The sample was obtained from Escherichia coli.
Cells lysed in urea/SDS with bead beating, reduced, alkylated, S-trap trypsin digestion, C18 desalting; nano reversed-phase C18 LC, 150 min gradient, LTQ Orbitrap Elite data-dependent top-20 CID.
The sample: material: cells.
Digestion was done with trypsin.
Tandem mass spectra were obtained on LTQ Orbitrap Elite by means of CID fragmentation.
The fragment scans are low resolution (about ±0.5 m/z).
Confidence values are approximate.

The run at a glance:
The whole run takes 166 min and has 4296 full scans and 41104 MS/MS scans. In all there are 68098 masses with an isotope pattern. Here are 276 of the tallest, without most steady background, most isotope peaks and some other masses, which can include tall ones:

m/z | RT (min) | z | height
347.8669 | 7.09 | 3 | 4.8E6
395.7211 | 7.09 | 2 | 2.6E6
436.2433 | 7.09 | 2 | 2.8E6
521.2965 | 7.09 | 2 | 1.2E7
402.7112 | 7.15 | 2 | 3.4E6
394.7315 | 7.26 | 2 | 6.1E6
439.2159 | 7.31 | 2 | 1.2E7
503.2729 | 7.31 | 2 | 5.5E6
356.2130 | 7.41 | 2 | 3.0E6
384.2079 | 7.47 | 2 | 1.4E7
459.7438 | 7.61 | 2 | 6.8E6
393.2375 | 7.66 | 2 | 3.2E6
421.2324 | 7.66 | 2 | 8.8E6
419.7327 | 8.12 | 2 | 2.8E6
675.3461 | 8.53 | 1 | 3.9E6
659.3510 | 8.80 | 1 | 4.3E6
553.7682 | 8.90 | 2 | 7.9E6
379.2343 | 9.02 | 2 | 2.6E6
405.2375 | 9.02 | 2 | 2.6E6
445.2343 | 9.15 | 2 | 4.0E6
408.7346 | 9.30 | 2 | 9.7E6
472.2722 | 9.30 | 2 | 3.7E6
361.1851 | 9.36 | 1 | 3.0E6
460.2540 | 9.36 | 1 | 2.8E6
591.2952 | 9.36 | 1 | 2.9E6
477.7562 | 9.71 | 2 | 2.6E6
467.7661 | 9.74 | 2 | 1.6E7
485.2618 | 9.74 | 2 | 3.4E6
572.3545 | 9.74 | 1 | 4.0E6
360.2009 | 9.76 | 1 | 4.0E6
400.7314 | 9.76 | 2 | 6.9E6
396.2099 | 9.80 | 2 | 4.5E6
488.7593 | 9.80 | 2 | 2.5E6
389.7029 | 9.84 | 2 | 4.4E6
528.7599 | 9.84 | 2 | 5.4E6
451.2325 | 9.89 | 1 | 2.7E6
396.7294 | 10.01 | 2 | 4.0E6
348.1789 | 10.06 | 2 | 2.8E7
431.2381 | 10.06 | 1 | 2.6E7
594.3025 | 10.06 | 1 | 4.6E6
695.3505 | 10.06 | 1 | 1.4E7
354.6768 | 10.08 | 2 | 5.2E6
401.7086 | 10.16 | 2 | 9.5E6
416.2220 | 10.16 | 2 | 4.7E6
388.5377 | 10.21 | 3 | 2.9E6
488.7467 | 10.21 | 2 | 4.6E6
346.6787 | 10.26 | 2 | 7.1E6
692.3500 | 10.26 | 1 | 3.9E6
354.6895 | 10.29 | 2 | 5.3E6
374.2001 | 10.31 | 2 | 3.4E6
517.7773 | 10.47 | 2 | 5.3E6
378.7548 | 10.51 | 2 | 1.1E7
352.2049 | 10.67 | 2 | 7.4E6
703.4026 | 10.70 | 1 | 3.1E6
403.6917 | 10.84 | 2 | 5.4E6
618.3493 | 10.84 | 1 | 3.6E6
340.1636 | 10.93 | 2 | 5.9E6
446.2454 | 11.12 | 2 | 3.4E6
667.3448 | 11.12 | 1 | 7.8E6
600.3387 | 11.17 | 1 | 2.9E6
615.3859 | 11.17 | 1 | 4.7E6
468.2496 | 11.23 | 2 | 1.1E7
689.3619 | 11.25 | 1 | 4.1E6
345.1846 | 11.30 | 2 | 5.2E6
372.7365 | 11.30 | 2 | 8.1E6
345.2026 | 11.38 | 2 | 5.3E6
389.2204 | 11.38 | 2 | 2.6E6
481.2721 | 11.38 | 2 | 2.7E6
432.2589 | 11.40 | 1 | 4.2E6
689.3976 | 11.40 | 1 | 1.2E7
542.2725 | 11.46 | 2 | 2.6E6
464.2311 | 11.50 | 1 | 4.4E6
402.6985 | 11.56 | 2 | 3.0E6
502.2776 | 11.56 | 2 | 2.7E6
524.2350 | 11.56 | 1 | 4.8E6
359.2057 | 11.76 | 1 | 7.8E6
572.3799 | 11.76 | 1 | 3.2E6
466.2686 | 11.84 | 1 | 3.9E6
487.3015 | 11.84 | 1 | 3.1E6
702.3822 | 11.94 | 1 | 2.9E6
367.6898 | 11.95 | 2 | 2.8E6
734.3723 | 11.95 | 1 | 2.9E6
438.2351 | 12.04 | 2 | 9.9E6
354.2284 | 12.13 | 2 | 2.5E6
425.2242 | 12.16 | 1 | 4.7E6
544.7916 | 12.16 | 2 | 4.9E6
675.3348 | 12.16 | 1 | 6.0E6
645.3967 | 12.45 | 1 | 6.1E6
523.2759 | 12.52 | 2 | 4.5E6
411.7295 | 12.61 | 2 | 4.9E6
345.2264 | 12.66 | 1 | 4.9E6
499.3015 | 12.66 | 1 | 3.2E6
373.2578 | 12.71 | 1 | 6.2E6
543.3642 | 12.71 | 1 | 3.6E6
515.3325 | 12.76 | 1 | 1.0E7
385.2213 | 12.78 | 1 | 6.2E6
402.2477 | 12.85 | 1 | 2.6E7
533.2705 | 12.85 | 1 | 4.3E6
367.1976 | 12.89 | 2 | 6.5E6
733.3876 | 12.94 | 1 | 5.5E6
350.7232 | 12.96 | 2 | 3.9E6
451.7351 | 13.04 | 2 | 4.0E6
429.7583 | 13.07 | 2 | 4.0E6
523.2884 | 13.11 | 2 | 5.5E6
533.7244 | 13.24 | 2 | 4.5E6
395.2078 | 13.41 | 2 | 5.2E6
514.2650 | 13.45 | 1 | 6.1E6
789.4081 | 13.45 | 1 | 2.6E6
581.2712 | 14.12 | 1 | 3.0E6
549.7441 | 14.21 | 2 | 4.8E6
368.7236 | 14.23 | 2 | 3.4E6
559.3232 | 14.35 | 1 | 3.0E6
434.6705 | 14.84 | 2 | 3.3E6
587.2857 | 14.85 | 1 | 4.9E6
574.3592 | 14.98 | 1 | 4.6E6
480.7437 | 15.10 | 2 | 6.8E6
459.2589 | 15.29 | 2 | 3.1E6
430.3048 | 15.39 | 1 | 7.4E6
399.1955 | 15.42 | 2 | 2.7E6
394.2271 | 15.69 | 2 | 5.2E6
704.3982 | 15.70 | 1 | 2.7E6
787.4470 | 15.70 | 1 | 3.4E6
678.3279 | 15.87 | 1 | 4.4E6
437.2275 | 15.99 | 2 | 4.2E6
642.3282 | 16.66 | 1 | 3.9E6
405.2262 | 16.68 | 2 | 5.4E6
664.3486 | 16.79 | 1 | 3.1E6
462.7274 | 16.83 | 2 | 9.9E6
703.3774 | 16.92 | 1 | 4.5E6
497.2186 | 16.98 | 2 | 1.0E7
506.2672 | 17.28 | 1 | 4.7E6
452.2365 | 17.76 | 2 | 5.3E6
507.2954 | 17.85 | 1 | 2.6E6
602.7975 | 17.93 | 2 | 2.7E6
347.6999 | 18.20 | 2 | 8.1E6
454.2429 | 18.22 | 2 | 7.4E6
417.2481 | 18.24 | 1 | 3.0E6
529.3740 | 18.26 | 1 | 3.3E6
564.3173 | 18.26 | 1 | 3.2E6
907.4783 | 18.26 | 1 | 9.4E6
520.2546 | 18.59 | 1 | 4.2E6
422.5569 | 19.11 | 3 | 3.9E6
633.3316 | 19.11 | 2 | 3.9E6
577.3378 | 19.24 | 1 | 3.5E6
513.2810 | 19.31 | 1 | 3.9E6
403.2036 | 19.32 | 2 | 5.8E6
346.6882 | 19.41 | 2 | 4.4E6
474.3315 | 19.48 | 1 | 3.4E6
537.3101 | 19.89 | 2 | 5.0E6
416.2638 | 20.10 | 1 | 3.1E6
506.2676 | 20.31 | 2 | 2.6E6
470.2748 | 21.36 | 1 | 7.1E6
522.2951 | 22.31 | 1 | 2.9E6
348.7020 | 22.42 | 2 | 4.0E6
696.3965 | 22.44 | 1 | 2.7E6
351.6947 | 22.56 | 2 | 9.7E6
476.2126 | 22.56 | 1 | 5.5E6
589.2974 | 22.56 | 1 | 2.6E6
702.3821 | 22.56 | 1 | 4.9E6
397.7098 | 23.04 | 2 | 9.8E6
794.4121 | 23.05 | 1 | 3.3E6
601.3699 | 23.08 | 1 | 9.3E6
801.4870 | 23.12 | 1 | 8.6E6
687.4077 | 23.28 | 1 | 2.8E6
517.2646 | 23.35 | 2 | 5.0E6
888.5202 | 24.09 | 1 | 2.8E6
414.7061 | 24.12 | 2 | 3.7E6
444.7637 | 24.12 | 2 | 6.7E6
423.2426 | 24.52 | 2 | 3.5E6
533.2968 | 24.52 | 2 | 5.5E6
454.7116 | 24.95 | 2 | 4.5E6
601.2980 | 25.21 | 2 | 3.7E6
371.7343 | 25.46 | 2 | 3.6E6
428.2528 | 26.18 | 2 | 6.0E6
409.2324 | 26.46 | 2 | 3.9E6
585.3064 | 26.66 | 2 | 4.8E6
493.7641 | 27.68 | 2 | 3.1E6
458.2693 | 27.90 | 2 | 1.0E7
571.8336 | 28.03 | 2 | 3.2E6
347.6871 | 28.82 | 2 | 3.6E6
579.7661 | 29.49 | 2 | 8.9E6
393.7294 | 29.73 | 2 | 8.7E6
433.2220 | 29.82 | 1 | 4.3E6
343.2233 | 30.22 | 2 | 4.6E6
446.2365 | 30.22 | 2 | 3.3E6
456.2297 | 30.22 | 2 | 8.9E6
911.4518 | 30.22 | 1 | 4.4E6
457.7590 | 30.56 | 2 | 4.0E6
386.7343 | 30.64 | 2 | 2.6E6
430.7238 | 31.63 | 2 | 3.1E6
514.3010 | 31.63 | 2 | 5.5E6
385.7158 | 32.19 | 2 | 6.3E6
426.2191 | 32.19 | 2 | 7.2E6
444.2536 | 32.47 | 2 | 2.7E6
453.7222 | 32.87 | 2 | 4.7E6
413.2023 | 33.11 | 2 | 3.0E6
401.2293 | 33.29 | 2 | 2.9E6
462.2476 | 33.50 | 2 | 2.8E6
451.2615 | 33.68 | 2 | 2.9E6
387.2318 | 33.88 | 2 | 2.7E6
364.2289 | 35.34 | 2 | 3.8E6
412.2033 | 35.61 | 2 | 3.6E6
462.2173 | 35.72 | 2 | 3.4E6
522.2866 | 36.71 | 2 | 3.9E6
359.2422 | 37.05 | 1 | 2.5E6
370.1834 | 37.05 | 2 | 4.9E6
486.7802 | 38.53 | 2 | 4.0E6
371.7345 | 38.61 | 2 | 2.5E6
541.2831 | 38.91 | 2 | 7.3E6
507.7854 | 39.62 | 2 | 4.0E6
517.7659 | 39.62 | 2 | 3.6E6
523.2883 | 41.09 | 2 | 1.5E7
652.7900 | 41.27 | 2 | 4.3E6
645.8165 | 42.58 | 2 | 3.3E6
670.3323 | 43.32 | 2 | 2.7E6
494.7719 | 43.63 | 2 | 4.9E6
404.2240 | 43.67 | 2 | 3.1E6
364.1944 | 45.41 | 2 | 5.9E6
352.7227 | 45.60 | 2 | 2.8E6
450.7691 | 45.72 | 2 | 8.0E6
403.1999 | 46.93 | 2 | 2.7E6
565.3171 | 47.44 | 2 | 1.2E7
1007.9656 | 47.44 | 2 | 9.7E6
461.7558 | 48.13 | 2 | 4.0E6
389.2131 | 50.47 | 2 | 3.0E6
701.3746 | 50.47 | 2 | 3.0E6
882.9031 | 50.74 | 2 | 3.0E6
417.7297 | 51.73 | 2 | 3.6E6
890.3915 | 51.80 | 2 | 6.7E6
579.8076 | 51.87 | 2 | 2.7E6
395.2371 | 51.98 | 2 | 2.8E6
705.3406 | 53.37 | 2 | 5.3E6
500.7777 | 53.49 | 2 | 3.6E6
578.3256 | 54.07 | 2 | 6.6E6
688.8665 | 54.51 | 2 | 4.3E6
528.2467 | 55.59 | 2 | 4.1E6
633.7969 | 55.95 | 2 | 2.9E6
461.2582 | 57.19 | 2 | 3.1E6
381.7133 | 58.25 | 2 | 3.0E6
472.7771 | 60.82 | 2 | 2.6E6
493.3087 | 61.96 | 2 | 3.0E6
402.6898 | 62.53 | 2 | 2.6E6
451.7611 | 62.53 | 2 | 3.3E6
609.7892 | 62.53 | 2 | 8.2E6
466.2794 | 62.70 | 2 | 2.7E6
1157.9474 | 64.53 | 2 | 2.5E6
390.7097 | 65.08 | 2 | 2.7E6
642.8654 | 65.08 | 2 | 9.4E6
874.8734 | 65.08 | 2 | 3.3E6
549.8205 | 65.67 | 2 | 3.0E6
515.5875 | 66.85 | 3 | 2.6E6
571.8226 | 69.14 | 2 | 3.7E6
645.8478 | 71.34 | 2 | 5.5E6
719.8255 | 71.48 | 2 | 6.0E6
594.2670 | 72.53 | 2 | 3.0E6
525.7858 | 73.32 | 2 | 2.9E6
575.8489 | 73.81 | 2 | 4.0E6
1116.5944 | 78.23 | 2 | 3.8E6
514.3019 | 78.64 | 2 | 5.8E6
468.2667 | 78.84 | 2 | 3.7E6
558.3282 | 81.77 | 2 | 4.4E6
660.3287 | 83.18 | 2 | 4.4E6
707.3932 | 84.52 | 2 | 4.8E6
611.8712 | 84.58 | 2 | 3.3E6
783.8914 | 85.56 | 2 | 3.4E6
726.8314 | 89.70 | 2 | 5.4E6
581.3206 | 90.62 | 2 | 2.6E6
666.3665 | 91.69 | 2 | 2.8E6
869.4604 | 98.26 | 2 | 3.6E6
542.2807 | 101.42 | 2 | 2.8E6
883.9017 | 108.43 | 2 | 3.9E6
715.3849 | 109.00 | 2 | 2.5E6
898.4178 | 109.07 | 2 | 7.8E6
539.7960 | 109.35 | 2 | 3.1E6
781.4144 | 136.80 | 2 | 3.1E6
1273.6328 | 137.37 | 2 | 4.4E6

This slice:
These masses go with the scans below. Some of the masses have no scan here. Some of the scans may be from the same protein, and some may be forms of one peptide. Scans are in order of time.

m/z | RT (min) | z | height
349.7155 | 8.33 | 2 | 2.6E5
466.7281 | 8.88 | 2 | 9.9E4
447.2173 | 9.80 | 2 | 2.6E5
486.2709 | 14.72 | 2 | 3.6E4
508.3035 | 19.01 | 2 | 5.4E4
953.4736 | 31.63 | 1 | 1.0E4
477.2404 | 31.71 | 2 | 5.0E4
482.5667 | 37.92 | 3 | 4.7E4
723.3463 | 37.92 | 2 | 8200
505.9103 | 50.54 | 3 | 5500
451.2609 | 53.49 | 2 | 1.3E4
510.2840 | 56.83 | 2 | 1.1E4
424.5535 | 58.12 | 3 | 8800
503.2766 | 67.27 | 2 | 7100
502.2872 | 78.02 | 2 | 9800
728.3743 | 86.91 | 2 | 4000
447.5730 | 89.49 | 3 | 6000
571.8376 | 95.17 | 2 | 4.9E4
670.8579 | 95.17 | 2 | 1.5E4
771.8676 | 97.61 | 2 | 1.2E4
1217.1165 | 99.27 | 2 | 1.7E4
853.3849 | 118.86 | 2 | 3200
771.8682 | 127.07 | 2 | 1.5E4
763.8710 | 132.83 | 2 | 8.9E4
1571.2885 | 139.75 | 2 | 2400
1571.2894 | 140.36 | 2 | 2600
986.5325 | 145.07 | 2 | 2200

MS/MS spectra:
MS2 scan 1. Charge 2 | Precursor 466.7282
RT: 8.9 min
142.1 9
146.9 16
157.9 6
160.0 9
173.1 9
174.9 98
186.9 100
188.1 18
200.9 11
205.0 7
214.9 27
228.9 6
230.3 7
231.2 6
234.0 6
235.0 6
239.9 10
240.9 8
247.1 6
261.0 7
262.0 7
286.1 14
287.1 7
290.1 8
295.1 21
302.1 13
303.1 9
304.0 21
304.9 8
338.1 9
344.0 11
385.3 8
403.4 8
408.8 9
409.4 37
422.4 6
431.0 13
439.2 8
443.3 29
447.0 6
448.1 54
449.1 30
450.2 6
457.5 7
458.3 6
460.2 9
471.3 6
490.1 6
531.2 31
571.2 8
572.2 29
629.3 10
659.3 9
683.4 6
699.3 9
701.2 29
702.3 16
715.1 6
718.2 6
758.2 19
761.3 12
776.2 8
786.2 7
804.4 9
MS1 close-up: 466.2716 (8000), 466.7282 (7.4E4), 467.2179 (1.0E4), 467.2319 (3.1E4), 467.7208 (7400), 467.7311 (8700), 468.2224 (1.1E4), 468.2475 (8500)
Best candidate: DVEERER, probability 99%
Assigned peaks:
- 174.9: y1+
- 304.0: y2+
- 460.2: y3+
- 295.1: y4++
- 718.2: y5+
- 409.4: y6++
- 214.9: b2+
- 344.0: b3+
- 629.3: b5+
- 758.2: b6+
- 157.9: y1-NH3+
- 571.2: y4-H2O+
- 572.2: y4-NH3+
- 701.2: y5-NH3+
- 186.9: a2+
- 286.1: y2-H2O+ or y4-H2O++
- 702.3: y5-NH3+ M+1

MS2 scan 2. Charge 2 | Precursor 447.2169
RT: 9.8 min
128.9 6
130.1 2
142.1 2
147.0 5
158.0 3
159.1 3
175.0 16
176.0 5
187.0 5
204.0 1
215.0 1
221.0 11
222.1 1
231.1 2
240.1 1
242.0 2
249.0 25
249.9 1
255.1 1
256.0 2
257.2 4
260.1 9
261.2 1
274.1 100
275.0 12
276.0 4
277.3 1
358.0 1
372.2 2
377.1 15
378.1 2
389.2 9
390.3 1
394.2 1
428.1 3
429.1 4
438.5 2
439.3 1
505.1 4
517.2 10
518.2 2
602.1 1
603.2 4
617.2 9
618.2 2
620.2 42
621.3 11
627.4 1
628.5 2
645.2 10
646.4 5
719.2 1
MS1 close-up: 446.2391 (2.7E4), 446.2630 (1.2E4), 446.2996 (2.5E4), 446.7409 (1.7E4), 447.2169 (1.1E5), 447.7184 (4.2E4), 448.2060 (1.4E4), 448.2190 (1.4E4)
Best candidate: [Gln->pyro-Glu]-QHQQDVR, probability 99%
Assigned peaks:
- 175.0: y1+
- 274.1: y2+
- 389.2: y3+
- 517.2: y4+
- 645.2: y5+
- 249.0: b2+
- 377.1: b3+
- 505.1: b4+
- 620.2: b5+
- 158.0: y1-NH3+
- 231.1: b2-H2O+
- 603.2: b5-NH3+
- 221.0: a2+
- 378.1: b3+ M+1
- 390.3: y3+ M+1
- 518.2: y4+ M+1
- 621.3: b5+ M+1
- 646.4: y5+ M+1

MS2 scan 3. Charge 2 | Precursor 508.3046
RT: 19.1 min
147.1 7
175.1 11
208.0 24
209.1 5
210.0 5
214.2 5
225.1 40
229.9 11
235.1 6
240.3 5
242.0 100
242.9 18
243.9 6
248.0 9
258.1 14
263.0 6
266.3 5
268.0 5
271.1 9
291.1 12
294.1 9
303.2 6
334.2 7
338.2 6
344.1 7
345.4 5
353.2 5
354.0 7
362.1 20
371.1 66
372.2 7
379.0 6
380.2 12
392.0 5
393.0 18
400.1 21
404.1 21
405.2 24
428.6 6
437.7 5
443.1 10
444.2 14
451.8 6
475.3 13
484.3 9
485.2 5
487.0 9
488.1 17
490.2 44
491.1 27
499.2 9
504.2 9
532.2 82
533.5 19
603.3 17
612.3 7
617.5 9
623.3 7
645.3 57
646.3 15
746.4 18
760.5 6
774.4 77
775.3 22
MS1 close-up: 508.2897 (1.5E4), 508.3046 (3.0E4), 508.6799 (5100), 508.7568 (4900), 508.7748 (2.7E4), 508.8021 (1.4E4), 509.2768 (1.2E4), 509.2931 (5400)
Best candidate: KLQELGATR, probability 65%
Assigned peaks:
- 175.1: y1+
- 404.1: y4+
- 774.4: y7+
- 444.2: y8++
- 242.0: b2+
- 612.3: b5+
- 258.1: y2-H2O+
- 225.1: b2-NH3+
- 353.2: b3-NH3+
- 214.2: a2+
- 775.3: y7+ M+1

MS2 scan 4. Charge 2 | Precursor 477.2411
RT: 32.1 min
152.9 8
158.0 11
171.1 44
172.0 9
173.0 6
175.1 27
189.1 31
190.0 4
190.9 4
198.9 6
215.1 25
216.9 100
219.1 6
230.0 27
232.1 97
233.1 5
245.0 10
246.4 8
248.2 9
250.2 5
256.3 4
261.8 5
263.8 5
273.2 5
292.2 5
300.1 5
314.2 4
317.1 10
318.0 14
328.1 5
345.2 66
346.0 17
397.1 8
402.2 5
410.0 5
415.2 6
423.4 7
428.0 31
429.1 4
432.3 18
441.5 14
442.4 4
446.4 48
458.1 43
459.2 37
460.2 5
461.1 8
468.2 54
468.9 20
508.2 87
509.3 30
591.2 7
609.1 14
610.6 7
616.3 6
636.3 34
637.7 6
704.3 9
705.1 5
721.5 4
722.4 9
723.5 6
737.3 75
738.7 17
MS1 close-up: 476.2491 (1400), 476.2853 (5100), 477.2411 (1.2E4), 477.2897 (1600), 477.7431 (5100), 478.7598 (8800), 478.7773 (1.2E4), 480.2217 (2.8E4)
Best candidate: TDTQYIGR, probability 99%
Assigned peaks:
- 175.1: y1+
- 232.1: y2+
- 345.2: y3+
- 508.2: y4+
- 636.3: y5+
- 737.3: y6+
- 216.9: b2+
- 318.0: b3+
- 609.1: b5+
- 722.4: b6+
- 158.0: y1-NH3+
- 215.1: y2-NH3+
- 328.1: y3-NH3+
- 198.9: b2-H2O+
- 300.1: b3-H2O+
- 428.0: b4-H2O+
- 591.2: b5-H2O+
- 704.3: b6-H2O+
- 189.1: a2+
- 468.2: parent-H2O++
- 509.3: y4+ M+1

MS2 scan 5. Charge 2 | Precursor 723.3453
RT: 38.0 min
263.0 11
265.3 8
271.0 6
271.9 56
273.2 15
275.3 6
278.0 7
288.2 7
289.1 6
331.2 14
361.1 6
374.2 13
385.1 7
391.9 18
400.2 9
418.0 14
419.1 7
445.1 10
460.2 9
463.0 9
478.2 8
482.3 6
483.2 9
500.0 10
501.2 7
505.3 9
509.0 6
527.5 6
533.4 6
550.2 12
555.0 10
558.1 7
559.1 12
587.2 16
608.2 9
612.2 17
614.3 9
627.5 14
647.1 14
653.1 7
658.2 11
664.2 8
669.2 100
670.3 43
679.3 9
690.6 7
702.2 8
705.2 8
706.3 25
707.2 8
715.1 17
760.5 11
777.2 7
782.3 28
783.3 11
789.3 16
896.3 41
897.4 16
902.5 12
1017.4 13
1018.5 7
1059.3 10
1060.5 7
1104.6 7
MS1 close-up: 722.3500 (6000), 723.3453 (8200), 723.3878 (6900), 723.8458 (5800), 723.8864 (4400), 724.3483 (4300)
Best candidate: VGETYNIGGHNER, probability 99%
Assigned peaks:
- 418.0: y3+
- 555.0: y4+
- 612.2: y5+
- 669.2: y6+
- 782.3: y7+
- 896.3: y8+
- 1059.3: y9+
- 550.2: b5+
- 664.2: b6+
- 777.2: b7+
- 400.2: y3-H2O+
- 647.1: b6-NH3+
- 670.3: y6+ M+1
- 783.3: y7+ M+1
- 897.4: y8+ M+1

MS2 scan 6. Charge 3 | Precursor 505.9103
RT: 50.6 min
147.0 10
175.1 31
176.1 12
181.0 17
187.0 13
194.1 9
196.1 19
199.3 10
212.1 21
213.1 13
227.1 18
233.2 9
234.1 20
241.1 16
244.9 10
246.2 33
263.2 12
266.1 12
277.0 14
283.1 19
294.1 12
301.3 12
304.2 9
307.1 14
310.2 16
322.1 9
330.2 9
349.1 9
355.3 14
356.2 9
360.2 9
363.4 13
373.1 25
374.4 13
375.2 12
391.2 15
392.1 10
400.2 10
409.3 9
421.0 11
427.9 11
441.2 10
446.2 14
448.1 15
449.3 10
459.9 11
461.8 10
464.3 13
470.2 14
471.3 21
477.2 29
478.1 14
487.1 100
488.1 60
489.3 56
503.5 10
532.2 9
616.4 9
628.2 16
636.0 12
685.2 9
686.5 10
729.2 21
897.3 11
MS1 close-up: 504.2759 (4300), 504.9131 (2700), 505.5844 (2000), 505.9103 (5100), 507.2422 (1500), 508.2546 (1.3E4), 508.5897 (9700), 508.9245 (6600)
Best candidate: DEFKQSEGDPHVK, probability 98%
Assigned peaks:
- 147.0: y1+
- 246.2: y2+
- 391.2: y7++
- 636.0: b11++
- 685.2: b12++
- 227.1: b2-H2O+

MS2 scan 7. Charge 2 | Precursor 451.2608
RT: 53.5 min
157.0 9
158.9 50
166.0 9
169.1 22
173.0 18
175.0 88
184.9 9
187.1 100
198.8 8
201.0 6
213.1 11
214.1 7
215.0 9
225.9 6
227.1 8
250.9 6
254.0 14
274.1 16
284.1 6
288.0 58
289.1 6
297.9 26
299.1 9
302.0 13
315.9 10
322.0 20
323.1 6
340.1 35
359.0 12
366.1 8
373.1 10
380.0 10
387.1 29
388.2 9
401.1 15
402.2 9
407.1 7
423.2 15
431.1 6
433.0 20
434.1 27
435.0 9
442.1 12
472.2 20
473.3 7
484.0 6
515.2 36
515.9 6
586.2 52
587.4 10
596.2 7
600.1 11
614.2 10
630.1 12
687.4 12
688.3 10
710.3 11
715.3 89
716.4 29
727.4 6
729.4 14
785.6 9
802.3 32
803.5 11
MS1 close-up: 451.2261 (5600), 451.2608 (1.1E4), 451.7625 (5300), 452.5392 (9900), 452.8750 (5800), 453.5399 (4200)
Best candidate: VSEANLIR, probability 99%
Assigned peaks:
- 175.0: y1+
- 401.1: y3+
- 515.2: y4+
- 586.2: y5+
- 715.3: y6+
- 802.3: y7+
- 187.1: b2+
- 315.9: b3+
- 387.1: b4+
- 614.2: b6+
- 727.4: b7+
- 157.0: y1-H2O+
- 169.1: b2-H2O+
- 297.9: b3-H2O+
- 596.2: b6-H2O+
- 710.3: b7-NH3+
- 158.9: a2+
- 288.0: a3+ or y2+
- 442.1: parent-H2O++
- 388.2: b4+ M+1
- 587.4: y5+ M+1
- 716.4: y6+ M+1
- 803.5: y7+ M+1

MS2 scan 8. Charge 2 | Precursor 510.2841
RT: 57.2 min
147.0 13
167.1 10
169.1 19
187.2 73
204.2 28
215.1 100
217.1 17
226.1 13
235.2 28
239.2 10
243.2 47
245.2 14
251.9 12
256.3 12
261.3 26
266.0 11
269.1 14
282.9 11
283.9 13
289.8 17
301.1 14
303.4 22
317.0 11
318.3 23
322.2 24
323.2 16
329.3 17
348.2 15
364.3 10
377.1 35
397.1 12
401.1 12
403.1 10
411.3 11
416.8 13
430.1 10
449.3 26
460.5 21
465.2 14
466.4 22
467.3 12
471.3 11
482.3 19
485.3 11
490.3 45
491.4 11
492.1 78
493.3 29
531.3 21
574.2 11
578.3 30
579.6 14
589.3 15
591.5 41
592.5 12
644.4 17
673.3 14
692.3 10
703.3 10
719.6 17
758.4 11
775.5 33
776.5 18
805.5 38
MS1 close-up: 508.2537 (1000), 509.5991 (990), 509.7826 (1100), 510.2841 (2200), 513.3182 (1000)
Best candidate: TLNIIM[Oxidation]GNK, probability 99%
Assigned peaks:
- 261.3: y2+
- 318.3: y3+
- 465.2: y4+
- 578.3: y5+
- 805.5: y7+
- 215.1: b2+
- 329.3: b3+
- 243.2: y2-H2O+
- 187.2: a2+
- 301.1: a3+ or y3-NH3+

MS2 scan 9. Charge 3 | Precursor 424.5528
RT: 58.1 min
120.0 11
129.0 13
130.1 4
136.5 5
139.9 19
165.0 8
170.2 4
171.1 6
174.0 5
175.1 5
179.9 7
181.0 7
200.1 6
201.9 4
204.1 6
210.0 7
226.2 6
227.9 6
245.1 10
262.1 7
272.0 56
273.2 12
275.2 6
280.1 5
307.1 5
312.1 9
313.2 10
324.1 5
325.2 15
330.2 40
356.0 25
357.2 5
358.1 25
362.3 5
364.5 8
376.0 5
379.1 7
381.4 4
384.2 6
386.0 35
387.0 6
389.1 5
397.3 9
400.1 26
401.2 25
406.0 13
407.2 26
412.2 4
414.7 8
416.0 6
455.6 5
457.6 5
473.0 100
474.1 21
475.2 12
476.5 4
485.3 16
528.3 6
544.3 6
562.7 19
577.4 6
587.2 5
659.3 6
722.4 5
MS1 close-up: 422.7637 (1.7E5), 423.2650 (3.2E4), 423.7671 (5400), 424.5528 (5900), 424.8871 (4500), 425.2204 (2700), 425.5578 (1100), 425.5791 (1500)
Best candidate: [Acetyl]-KTM[Oxidation]HEIIGER, probability 45%
Assigned peaks:
- 587.2: y5+
- 171.1: b1+
- 272.0: b2+
- 400.1: b6++

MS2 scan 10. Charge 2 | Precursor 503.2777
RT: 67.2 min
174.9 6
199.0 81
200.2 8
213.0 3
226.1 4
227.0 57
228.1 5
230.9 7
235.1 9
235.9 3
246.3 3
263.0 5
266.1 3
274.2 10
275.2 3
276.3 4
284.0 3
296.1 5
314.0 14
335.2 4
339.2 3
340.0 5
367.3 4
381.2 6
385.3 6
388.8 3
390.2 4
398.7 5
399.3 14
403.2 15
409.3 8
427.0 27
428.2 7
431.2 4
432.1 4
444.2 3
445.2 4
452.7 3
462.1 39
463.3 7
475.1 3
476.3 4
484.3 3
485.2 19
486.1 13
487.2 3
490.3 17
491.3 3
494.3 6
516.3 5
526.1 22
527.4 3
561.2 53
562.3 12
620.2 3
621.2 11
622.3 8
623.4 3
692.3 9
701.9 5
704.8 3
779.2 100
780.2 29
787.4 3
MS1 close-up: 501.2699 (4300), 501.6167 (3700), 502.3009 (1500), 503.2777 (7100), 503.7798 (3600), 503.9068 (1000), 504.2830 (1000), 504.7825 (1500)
Best candidate: LISAMSEVR, probability 99%
Assigned peaks:
- 274.2: y2+
- 403.2: y3+
- 490.3: y4+
- 621.2: y5+
- 692.3: y6+
- 779.2: y7+
- 227.0: b2+
- 314.0: b3+
- 516.3: b5+
- 296.1: b3-H2O+
- 367.3: b4-H2O+
- 199.0: a2+
- 491.3: y4+ M+1
- 780.2: y7+ M+1

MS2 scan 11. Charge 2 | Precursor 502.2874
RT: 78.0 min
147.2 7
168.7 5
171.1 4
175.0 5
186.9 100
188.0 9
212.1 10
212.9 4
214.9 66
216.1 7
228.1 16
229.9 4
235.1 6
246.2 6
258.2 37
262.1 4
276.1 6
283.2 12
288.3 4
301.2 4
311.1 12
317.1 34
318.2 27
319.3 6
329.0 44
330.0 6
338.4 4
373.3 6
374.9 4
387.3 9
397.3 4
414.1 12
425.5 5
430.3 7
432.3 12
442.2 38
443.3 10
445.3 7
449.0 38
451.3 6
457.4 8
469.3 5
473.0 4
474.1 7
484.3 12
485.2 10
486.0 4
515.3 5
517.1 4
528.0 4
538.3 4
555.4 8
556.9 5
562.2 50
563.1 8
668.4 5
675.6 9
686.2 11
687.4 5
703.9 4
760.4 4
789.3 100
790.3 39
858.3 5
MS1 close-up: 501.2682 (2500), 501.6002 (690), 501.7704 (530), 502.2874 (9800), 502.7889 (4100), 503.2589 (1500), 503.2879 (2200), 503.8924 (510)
Against scan 8, this peptide measures about 15.99 Da lighter. Shared peaks include that scan's b2+ and b3+. Moved by the same mass: that scan's y4+ to 449.0, y5+ to 562.2, y7+ to 789.3.
Best candidate: TLNIIMGNK, probability 99%
Assigned peaks:
- 449.0: y4+
- 562.2: y5+
- 789.3: y7+
- 214.9: b2+
- 329.0: b3+
- 442.2: b4+
- 555.4: b5+
- 686.2: b6+
- 311.1: b3-H2O+
- 538.3: b5-NH3+
- 668.4: b6-H2O+
- 186.9: a2+
- 414.1: a4+
- 443.3: b4+ M+1
- 563.1: y5+ M+1
- 790.3: y7+ M+1

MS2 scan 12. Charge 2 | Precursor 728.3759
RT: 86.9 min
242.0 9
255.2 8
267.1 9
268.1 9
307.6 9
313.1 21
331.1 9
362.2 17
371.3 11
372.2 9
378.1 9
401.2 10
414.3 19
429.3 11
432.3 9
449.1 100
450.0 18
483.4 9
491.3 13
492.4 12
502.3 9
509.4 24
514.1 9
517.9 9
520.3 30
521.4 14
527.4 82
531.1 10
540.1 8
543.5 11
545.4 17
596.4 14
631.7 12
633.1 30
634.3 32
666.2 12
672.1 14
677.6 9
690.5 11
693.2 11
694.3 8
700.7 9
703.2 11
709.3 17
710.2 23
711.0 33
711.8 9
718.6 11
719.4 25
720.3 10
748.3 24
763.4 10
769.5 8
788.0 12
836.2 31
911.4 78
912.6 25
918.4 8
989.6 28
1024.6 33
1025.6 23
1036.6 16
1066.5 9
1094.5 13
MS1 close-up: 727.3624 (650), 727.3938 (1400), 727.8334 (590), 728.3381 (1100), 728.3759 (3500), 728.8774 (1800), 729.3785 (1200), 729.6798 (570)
Best candidate: ATTGTLYDLASNTK, probability 99%
Assigned peaks:
- 362.2: y3+
- 449.1: y4+
- 520.3: y5+
- 633.1: y6+
- 748.3: y7+
- 911.4: y8+
- 1024.6: y9+
- 331.1: b4+
- 432.3: b5+
- 545.4: b6+
- 1094.5: b11+
- 502.3: y5-H2O+
- 313.1: b4-H2O+
- 414.3: b5-H2O+
- 527.4: b6-H2O+
- 918.4: b9-H2O+
- 989.6: b10-H2O+
- 719.4: parent-H2O++
- 450.0: y4+ M+1
- 521.4: y5+ M+1
- 912.6: y8+ M+1
- 1025.6: y9+ M+1

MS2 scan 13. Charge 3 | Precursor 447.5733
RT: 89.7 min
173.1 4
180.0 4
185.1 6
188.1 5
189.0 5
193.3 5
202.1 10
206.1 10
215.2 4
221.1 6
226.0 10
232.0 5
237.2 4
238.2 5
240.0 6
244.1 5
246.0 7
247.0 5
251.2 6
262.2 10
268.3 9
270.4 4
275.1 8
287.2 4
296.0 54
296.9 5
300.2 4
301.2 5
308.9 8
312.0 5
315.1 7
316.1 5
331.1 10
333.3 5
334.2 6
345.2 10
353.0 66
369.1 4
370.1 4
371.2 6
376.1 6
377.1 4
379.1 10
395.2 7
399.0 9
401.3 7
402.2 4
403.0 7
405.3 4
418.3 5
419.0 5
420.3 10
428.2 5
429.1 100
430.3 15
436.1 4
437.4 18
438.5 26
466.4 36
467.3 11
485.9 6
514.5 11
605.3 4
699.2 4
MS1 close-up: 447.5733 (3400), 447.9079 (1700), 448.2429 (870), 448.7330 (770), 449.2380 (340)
Best candidate: GMNTEGVLPGPLR, probability 80%
Assigned peaks:
- 189.0: b2+
- 296.0: b6++
- 345.2: b7++
- 275.1: a3+

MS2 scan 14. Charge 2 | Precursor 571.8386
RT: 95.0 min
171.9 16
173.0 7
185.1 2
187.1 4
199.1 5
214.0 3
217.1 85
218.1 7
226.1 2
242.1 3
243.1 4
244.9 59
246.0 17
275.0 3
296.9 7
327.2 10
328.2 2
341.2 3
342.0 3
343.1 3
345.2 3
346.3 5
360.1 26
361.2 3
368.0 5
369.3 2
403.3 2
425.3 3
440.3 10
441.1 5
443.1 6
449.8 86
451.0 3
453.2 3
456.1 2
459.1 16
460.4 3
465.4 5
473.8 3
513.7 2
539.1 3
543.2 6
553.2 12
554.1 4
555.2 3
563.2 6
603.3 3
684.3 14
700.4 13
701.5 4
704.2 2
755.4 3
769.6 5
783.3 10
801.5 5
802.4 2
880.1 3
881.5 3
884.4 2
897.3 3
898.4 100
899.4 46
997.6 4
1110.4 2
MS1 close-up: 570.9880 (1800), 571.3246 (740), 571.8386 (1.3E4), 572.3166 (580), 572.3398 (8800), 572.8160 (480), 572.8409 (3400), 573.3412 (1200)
Best candidate: MLPTQLVNVK, probability 99%
Assigned peaks:
- 246.0: y2+
- 360.1: y3+
- 459.1: y4+
- 700.4: y6+
- 801.5: y7+
- 898.4: y8+
- 449.8: y8++
- 244.9: b2+
- 342.0: b3+
- 443.1: b4+
- 684.3: b6+
- 783.3: b7+
- 897.3: b8+
- 881.5: y8-NH3+
- 553.2: b5-H2O+
- 217.1: a2+
- 361.2: y3+ M+1
- 701.5: y6+ M+1
- 802.4: y7+ M+1
- 899.4: y8+ M+1

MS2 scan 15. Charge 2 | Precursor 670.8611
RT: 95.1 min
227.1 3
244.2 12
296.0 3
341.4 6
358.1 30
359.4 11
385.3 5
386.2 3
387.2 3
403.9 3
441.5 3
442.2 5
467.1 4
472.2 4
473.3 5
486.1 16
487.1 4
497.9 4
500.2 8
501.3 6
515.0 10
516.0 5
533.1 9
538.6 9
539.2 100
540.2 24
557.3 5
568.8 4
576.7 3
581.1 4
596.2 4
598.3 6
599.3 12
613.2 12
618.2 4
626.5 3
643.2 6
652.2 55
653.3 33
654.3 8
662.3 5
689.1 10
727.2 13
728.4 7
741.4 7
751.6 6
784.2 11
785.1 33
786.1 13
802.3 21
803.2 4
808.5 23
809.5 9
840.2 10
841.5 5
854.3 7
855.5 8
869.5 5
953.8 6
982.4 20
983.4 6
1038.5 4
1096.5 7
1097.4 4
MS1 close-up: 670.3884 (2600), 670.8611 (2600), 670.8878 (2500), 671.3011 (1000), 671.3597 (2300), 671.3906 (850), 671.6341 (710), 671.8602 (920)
Best candidate: GMNTEGVLPGPLR, probability 99%
Assigned peaks:
- 385.3: y3+
- 442.2: y4+
- 539.2: y5+
- 652.2: y6+
- 808.5: y8+
- 1038.5: y10+
- 533.1: b5+
- 689.1: b7+
- 802.3: b8+
- 515.0: b5-H2O+
- 784.2: b8-H2O+
- 540.2: y5+ M+1
- 803.2: b8+ M+1
- 809.5: y8+ M+1

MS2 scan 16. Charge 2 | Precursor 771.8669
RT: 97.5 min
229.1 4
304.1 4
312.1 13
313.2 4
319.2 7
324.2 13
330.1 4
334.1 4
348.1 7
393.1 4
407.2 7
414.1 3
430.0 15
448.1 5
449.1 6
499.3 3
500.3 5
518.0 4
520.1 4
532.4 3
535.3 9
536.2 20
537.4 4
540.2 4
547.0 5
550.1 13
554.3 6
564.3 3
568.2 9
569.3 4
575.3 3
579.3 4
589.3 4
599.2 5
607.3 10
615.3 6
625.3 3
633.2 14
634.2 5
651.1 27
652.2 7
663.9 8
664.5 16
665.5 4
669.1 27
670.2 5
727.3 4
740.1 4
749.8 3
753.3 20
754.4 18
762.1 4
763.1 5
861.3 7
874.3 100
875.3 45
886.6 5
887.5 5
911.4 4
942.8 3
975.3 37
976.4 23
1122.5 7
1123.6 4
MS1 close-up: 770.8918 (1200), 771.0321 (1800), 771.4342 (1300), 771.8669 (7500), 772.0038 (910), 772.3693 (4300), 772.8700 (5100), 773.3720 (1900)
Best candidate: MDSSFTPIEQM[Oxidation]LK, probability 99%
Assigned peaks:
- 407.2: y3+
- 535.3: y4+
- 874.3: y7+
- 975.3: y8+
- 1122.5: y9+
- 334.1: b3+
- 568.2: b5+
- 669.1: b6+
- 550.1: b5-H2O+
- 651.1: b6-H2O+
- 861.3: b8-H2O+
- 393.1: a4+
- 540.2: a5+
- 569.3: b5+ M+1
- 652.2: b6-H2O+ M+1
- 670.2: b6+ M+1
- 875.3: y7+ M+1
- 976.4: y8+ M+1
- 1123.6: y9+ M+1

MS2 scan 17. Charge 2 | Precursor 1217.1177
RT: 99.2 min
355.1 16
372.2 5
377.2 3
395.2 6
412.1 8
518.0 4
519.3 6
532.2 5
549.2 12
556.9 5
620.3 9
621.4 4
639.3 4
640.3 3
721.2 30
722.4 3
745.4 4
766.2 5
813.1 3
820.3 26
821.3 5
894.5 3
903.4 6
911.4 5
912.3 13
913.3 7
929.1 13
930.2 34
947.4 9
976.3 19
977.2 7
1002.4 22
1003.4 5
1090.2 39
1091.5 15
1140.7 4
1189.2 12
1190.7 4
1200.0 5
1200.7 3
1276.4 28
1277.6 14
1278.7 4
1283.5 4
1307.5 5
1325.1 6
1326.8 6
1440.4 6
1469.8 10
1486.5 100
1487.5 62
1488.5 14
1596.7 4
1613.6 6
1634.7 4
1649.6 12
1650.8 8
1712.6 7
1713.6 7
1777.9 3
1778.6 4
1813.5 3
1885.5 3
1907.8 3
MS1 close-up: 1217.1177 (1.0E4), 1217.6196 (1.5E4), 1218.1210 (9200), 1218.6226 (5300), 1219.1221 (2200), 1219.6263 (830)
Best candidate: QVTTPEQYPLSVNGVVTAC[Carbamidomethyl]NQK, probability 99%
Assigned peaks:
- 549.2: y4+
- 620.3: y5+
- 721.2: y6+
- 820.3: y7+
- 976.3: y9+
- 1090.2: y10+
- 1189.2: y11+
- 1276.4: y12+
- 1486.5: y14+
- 1649.6: y15+
- 1777.9: y16+
- 1002.4: y18++
- 947.4: b8+
- 1613.6: b15+
- 1712.6: b16+
- 412.1: b4-H2O+
- 639.3: b6-NH3+
- 766.2: b7-H2O+
- 929.1: b8-H2O+
- 930.2: b8-NH3+
- 1440.4: b13-NH3+
- 1596.7: b15-NH3+
- 621.4: y5+ M+1
- 821.3: y7+ M+1
- 977.2: y9+ M+1
- 1277.6: y12+ M+1
- 1487.5: y14+ M+1
- 1650.8: y15+ M+1
- 1713.6: b16+ M+1

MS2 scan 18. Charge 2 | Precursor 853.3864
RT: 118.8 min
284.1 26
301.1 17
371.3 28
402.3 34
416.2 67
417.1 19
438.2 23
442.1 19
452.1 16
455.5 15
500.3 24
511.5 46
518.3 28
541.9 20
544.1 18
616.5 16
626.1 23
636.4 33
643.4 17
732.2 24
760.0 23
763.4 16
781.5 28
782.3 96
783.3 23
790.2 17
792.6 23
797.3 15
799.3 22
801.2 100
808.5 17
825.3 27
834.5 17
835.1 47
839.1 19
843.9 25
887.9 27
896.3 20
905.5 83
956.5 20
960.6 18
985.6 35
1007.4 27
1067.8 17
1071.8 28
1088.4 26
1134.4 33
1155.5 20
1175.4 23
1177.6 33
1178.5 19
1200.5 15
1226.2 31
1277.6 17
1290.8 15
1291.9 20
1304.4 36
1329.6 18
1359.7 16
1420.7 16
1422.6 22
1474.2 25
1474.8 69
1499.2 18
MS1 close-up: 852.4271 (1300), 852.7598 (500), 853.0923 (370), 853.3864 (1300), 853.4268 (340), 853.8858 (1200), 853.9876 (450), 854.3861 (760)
Best candidate: [Gln->pyro-Glu]-QFEADNIDQMEAVGR, probability 90%
Assigned peaks:
- 402.3: y4+
- 790.2: y7+
- 905.5: y8+
- 801.2: b7+
- 1175.4: b10+
- 1304.4: b11+
- 1474.8: b13+
- 442.1: b4-NH3+

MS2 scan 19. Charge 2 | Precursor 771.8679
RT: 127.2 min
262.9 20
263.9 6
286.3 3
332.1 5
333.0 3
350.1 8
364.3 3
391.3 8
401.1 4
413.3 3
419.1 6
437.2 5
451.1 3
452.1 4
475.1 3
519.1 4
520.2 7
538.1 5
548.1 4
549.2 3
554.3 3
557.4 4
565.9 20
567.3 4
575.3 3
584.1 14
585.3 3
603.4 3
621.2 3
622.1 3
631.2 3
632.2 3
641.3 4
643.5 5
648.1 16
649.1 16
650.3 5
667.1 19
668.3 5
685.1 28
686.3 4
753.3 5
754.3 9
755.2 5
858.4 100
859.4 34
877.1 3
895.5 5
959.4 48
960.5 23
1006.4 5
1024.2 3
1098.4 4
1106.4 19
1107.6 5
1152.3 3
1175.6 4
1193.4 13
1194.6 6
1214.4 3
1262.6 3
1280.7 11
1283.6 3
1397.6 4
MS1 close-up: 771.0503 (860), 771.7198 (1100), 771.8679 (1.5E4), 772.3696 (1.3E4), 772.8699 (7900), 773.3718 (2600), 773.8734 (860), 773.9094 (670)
Best candidate: M[Oxidation]DSSFTPIEQMLK, probability 99%
Assigned peaks:
- 391.3: y3+
- 519.1: y4+
- 648.1: y5+
- 858.4: y7+
- 959.4: y8+
- 1106.4: y9+
- 1193.4: y10+
- 1280.7: y11+
- 262.9: b2+
- 350.1: b3+
- 437.2: b4+
- 584.1: b5+
- 685.1: b6+
- 895.5: b8+
- 1024.2: b9+
- 1152.3: b10+
- 631.2: y5-NH3+
- 1175.6: y10-H2O+
- 1262.6: y11-H2O+
- 332.1: b3-H2O+
- 419.1: b4-H2O+
- 565.9: b5-H2O+
- 667.1: b6-H2O+
- 877.1: b8-H2O+
- 1006.4: b9-H2O+
- 754.3: a7+
- 585.3: b5+ M+1
- 686.3: b6+ M+1
- 859.4: y7+ M+1
- 960.5: y8+ M+1
- 1194.6: y10+ M+1

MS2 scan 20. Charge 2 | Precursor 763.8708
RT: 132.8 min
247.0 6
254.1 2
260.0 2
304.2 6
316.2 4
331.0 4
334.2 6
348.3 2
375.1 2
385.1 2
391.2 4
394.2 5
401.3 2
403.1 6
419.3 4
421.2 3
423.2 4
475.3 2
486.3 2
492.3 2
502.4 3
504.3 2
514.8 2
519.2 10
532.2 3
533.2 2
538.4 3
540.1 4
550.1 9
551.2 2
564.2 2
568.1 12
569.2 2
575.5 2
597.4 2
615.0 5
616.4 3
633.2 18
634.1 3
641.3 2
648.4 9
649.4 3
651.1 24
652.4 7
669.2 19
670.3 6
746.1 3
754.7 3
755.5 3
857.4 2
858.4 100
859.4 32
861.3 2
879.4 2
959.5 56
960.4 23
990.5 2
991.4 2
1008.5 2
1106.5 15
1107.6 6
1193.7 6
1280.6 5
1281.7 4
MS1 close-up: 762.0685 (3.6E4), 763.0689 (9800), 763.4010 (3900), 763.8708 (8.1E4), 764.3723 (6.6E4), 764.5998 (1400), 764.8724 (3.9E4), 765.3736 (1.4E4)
Against scan 16, the neutral mass is about 15.99 Da lighter. The peaks in common include scan 16's b3+, b5+ and b6+. Moved by the same mass: that scan's y3+ to 391.2, y4+ to 519.2, y7+ to 858.4, y8+ to 959.5, y9+ to 1106.5.
Best candidate: MDSSFTPIEQMLK, probability 99%
Assigned peaks:
- 391.2: y3+
- 519.2: y4+
- 648.4: y5+
- 858.4: y7+
- 959.5: y8+
- 1106.5: y9+
- 1193.7: y10+
- 1280.6: y11+
- 247.0: b2+
- 334.2: b3+
- 421.2: b4+
- 568.1: b5+
- 669.2: b6+
- 879.4: b8+
- 316.2: b3-H2O+
- 403.1: b4-H2O+
- 550.1: b5-H2O+
- 651.1: b6-H2O+
- 861.3: b8-H2O+
- 540.1: a5+
- 551.2: b5-H2O+ M+1
- 569.2: b5+ M+1
- 649.4: y5+ M+1
- 670.3: b6+ M+1
- 859.4: y7+ M+1
- 960.4: y8+ M+1
- 1107.6: y9+ M+1
- 1281.7: y11+ M+1

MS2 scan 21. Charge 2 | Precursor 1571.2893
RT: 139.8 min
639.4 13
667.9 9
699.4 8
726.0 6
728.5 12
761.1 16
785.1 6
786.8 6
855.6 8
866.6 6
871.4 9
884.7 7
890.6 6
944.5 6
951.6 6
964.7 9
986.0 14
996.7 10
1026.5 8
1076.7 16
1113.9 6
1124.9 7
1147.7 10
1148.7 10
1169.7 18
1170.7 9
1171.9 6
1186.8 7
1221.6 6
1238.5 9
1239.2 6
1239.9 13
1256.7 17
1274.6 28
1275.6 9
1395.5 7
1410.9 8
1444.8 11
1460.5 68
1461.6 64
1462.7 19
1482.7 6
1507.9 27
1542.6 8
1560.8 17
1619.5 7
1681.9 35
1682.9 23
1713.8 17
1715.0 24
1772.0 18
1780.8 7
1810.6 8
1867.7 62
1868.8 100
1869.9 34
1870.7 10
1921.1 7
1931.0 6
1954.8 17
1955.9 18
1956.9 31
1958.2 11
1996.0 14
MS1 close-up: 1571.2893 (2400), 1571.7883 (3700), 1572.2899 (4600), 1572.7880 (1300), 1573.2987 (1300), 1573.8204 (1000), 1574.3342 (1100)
Best candidate: LATMSNPVLM[Oxidation]LSPGPGVPSEAGC[Carbamidomethyl]MPELLTR, probability 40%; or LATM[Oxidation]SNPVLMLSPGPGVPSEAGC[Carbamidomethyl]MPELLTR, probability 20%
Assigned peaks for the first candidate:
- 728.5: y6+
- 1076.7: y9+
- 1147.7: y10+
- 1460.5: y13+
- 1713.8: y16+
- 1867.7: y18+
- 1954.8: y19+
- 1274.6: b12+
- 1681.9: b17+
- 1542.6: y14-NH3+
- 1169.7: b11-H2O+
- 1256.7: b12-H2O+
- 1410.9: b14-H2O+
- 1275.6: b12+ M+1
- 1461.6: y13+ M+1
- 1682.9: b17+ M+1
- 1955.9: y19+ M+1

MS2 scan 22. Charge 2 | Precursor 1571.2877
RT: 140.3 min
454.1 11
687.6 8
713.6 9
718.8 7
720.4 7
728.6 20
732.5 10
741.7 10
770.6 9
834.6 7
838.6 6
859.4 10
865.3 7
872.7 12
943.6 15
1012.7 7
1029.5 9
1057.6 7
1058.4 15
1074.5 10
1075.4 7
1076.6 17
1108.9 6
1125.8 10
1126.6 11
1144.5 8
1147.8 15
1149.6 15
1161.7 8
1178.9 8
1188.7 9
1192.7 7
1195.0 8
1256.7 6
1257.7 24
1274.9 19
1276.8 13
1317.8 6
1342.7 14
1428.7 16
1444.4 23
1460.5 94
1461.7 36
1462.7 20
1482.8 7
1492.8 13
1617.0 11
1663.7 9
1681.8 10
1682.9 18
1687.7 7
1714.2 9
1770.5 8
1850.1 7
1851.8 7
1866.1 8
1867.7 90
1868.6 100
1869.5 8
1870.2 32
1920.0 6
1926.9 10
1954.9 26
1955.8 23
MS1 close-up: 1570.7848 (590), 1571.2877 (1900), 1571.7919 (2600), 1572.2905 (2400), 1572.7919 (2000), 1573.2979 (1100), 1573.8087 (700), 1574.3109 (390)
Best candidate: LATM[Oxidation]SNPVLMLSPGPGVPSEAGC[Carbamidomethyl]MPELLTR, probability 70%; or LATMSNPVLM[Oxidation]LSPGPGVPSEAGC[Carbamidomethyl]MPELLTR, probability 20%
Assigned peaks for the first candidate:
- 728.6: y6+
- 859.4: y7+
- 1076.6: y9+
- 1147.8: y10+
- 1276.8: y11+
- 1460.5: y13+
- 1617.0: y15+
- 1714.2: y16+
- 1867.7: y18+
- 1954.9: y19+
- 943.6: b9+
- 1074.5: b10+
- 1274.9: b12+
- 1681.8: b17+
- 1866.1: b19+
- 1850.1: y18-H2O+
- 713.6: b7-H2O+
- 1057.6: b10-NH3+
- 1256.7: b12-H2O+
- 1257.7: b12-NH3+
- 1428.7: b14+ or y27++
- 1075.4: b10+ M+1
- 1461.7: y13+ M+1
- 1868.6: y18+ M+1
- 1955.8: y19+ M+1

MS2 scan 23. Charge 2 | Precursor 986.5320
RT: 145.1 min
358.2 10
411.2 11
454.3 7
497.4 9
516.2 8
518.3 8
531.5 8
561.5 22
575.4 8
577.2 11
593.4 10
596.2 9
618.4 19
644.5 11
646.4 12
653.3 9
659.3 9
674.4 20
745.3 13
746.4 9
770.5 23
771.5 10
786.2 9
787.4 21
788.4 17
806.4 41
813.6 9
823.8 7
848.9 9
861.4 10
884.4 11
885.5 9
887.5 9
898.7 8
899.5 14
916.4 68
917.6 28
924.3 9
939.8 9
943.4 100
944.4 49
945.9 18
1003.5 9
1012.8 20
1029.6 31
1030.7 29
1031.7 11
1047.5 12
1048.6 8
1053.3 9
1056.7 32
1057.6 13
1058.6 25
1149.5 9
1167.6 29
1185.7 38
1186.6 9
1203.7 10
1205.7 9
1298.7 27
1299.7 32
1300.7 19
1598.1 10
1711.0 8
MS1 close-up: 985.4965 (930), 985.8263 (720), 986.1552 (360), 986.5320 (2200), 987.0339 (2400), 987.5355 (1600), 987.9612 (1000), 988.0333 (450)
Best candidate: M[Oxidation]VENALLEIPTGLIEASR, probability 90%
Assigned peaks:
- 575.4: y5+
- 745.3: y7+
- 943.4: y9+
- 1056.7: y10+
- 1185.7: y11+
- 593.4: y11++
- 1298.7: y12+
- 561.5: b5+
- 674.4: b6+
- 787.4: b7+
- 916.4: b8+
- 1029.6: b9+
- 1711.0: b16+
- 1167.6: y11-H2O+
- 358.2: b3-H2O+
- 770.5: b7-NH3+
- 898.7: b8-H2O+
- 899.5: b8-NH3+
- 646.4: a6+
- 771.5: b7-NH3+ M+1
- 944.4: y9+ M+1
- 1057.6: y10+ M+1
- 1186.6: y11+ M+1

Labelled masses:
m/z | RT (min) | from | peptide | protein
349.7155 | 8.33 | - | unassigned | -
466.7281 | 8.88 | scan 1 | DVEERER | sdaA
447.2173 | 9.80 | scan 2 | [Gln->pyro-Glu]-QHQQDVR | lolB
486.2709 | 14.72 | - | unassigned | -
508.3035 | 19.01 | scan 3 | KLQELGATR (uncertain) | rplR, if the peptide is right
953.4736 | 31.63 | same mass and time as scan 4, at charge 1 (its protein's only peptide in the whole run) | TDTQYIGR | gluQ (rests on one peptide)
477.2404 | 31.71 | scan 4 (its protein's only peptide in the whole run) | TDTQYIGR | gluQ (rests on one peptide)
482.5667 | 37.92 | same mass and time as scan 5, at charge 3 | VGETYNIGGHNER | rffG
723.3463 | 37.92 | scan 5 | VGETYNIGGHNER | rffG
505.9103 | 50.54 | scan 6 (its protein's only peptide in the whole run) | DEFKQSEGDPHVK | flhB (rests on one peptide)
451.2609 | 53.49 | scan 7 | VSEANLIR | yagE
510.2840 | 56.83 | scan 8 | TLNIIM[Oxidation]GNK | dsbG
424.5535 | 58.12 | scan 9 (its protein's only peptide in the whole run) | [Acetyl]-KTM[Oxidation]HEIIGER (only a guess) | Repressor (A0AAN1AG32), if the peptide is right (rests on one peptide)
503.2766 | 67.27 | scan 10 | LISAMSEVR | dgoR
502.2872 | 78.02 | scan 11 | TLNIIMGNK | dsbG
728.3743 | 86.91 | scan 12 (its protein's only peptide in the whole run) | ATTGTLYDLASNTK | yfeW (rests on one peptide)
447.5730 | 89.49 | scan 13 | GMNTEGVLPGPLR (uncertain) | sdaA, if the peptide is right
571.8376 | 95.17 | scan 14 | MLPTQLVNVK | lpoA
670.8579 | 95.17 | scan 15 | GMNTEGVLPGPLR | sdaA
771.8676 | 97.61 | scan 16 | MDSSFTPIEQM[Oxidation]LK | mprA
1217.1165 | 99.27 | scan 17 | QVTTPEQYPLSVNGVVTAC[Carbamidomethyl]NQK | yceH
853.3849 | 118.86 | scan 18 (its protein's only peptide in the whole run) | [Gln->pyro-Glu]-QFEADNIDQMEAVGR | srkA (rests on one peptide)
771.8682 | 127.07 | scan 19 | M[Oxidation]DSSFTPIEQMLK | mprA
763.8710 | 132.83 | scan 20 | MDSSFTPIEQMLK | mprA
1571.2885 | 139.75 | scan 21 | LATMSNPVLM[Oxidation]LSPGPGVPSEAGC[Carbamidomethyl]MPELLTR (only a guess) | trpGD, if the peptide is right
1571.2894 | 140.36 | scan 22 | LATM[Oxidation]SNPVLMLSPGPGVPSEAGC[Carbamidomethyl]MPELLTR (site uncertain) | trpGD
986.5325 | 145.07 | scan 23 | M[Oxidation]VENALLEIPTGLIEASR | metI

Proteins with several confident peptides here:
- Scans 1 and 15: 2 peptides of L-serine dehydratase 1 (sdaA, P16095). These scans cover residues 89-95 and 223-235 of its 454 residues. Scan 13 may belong here too.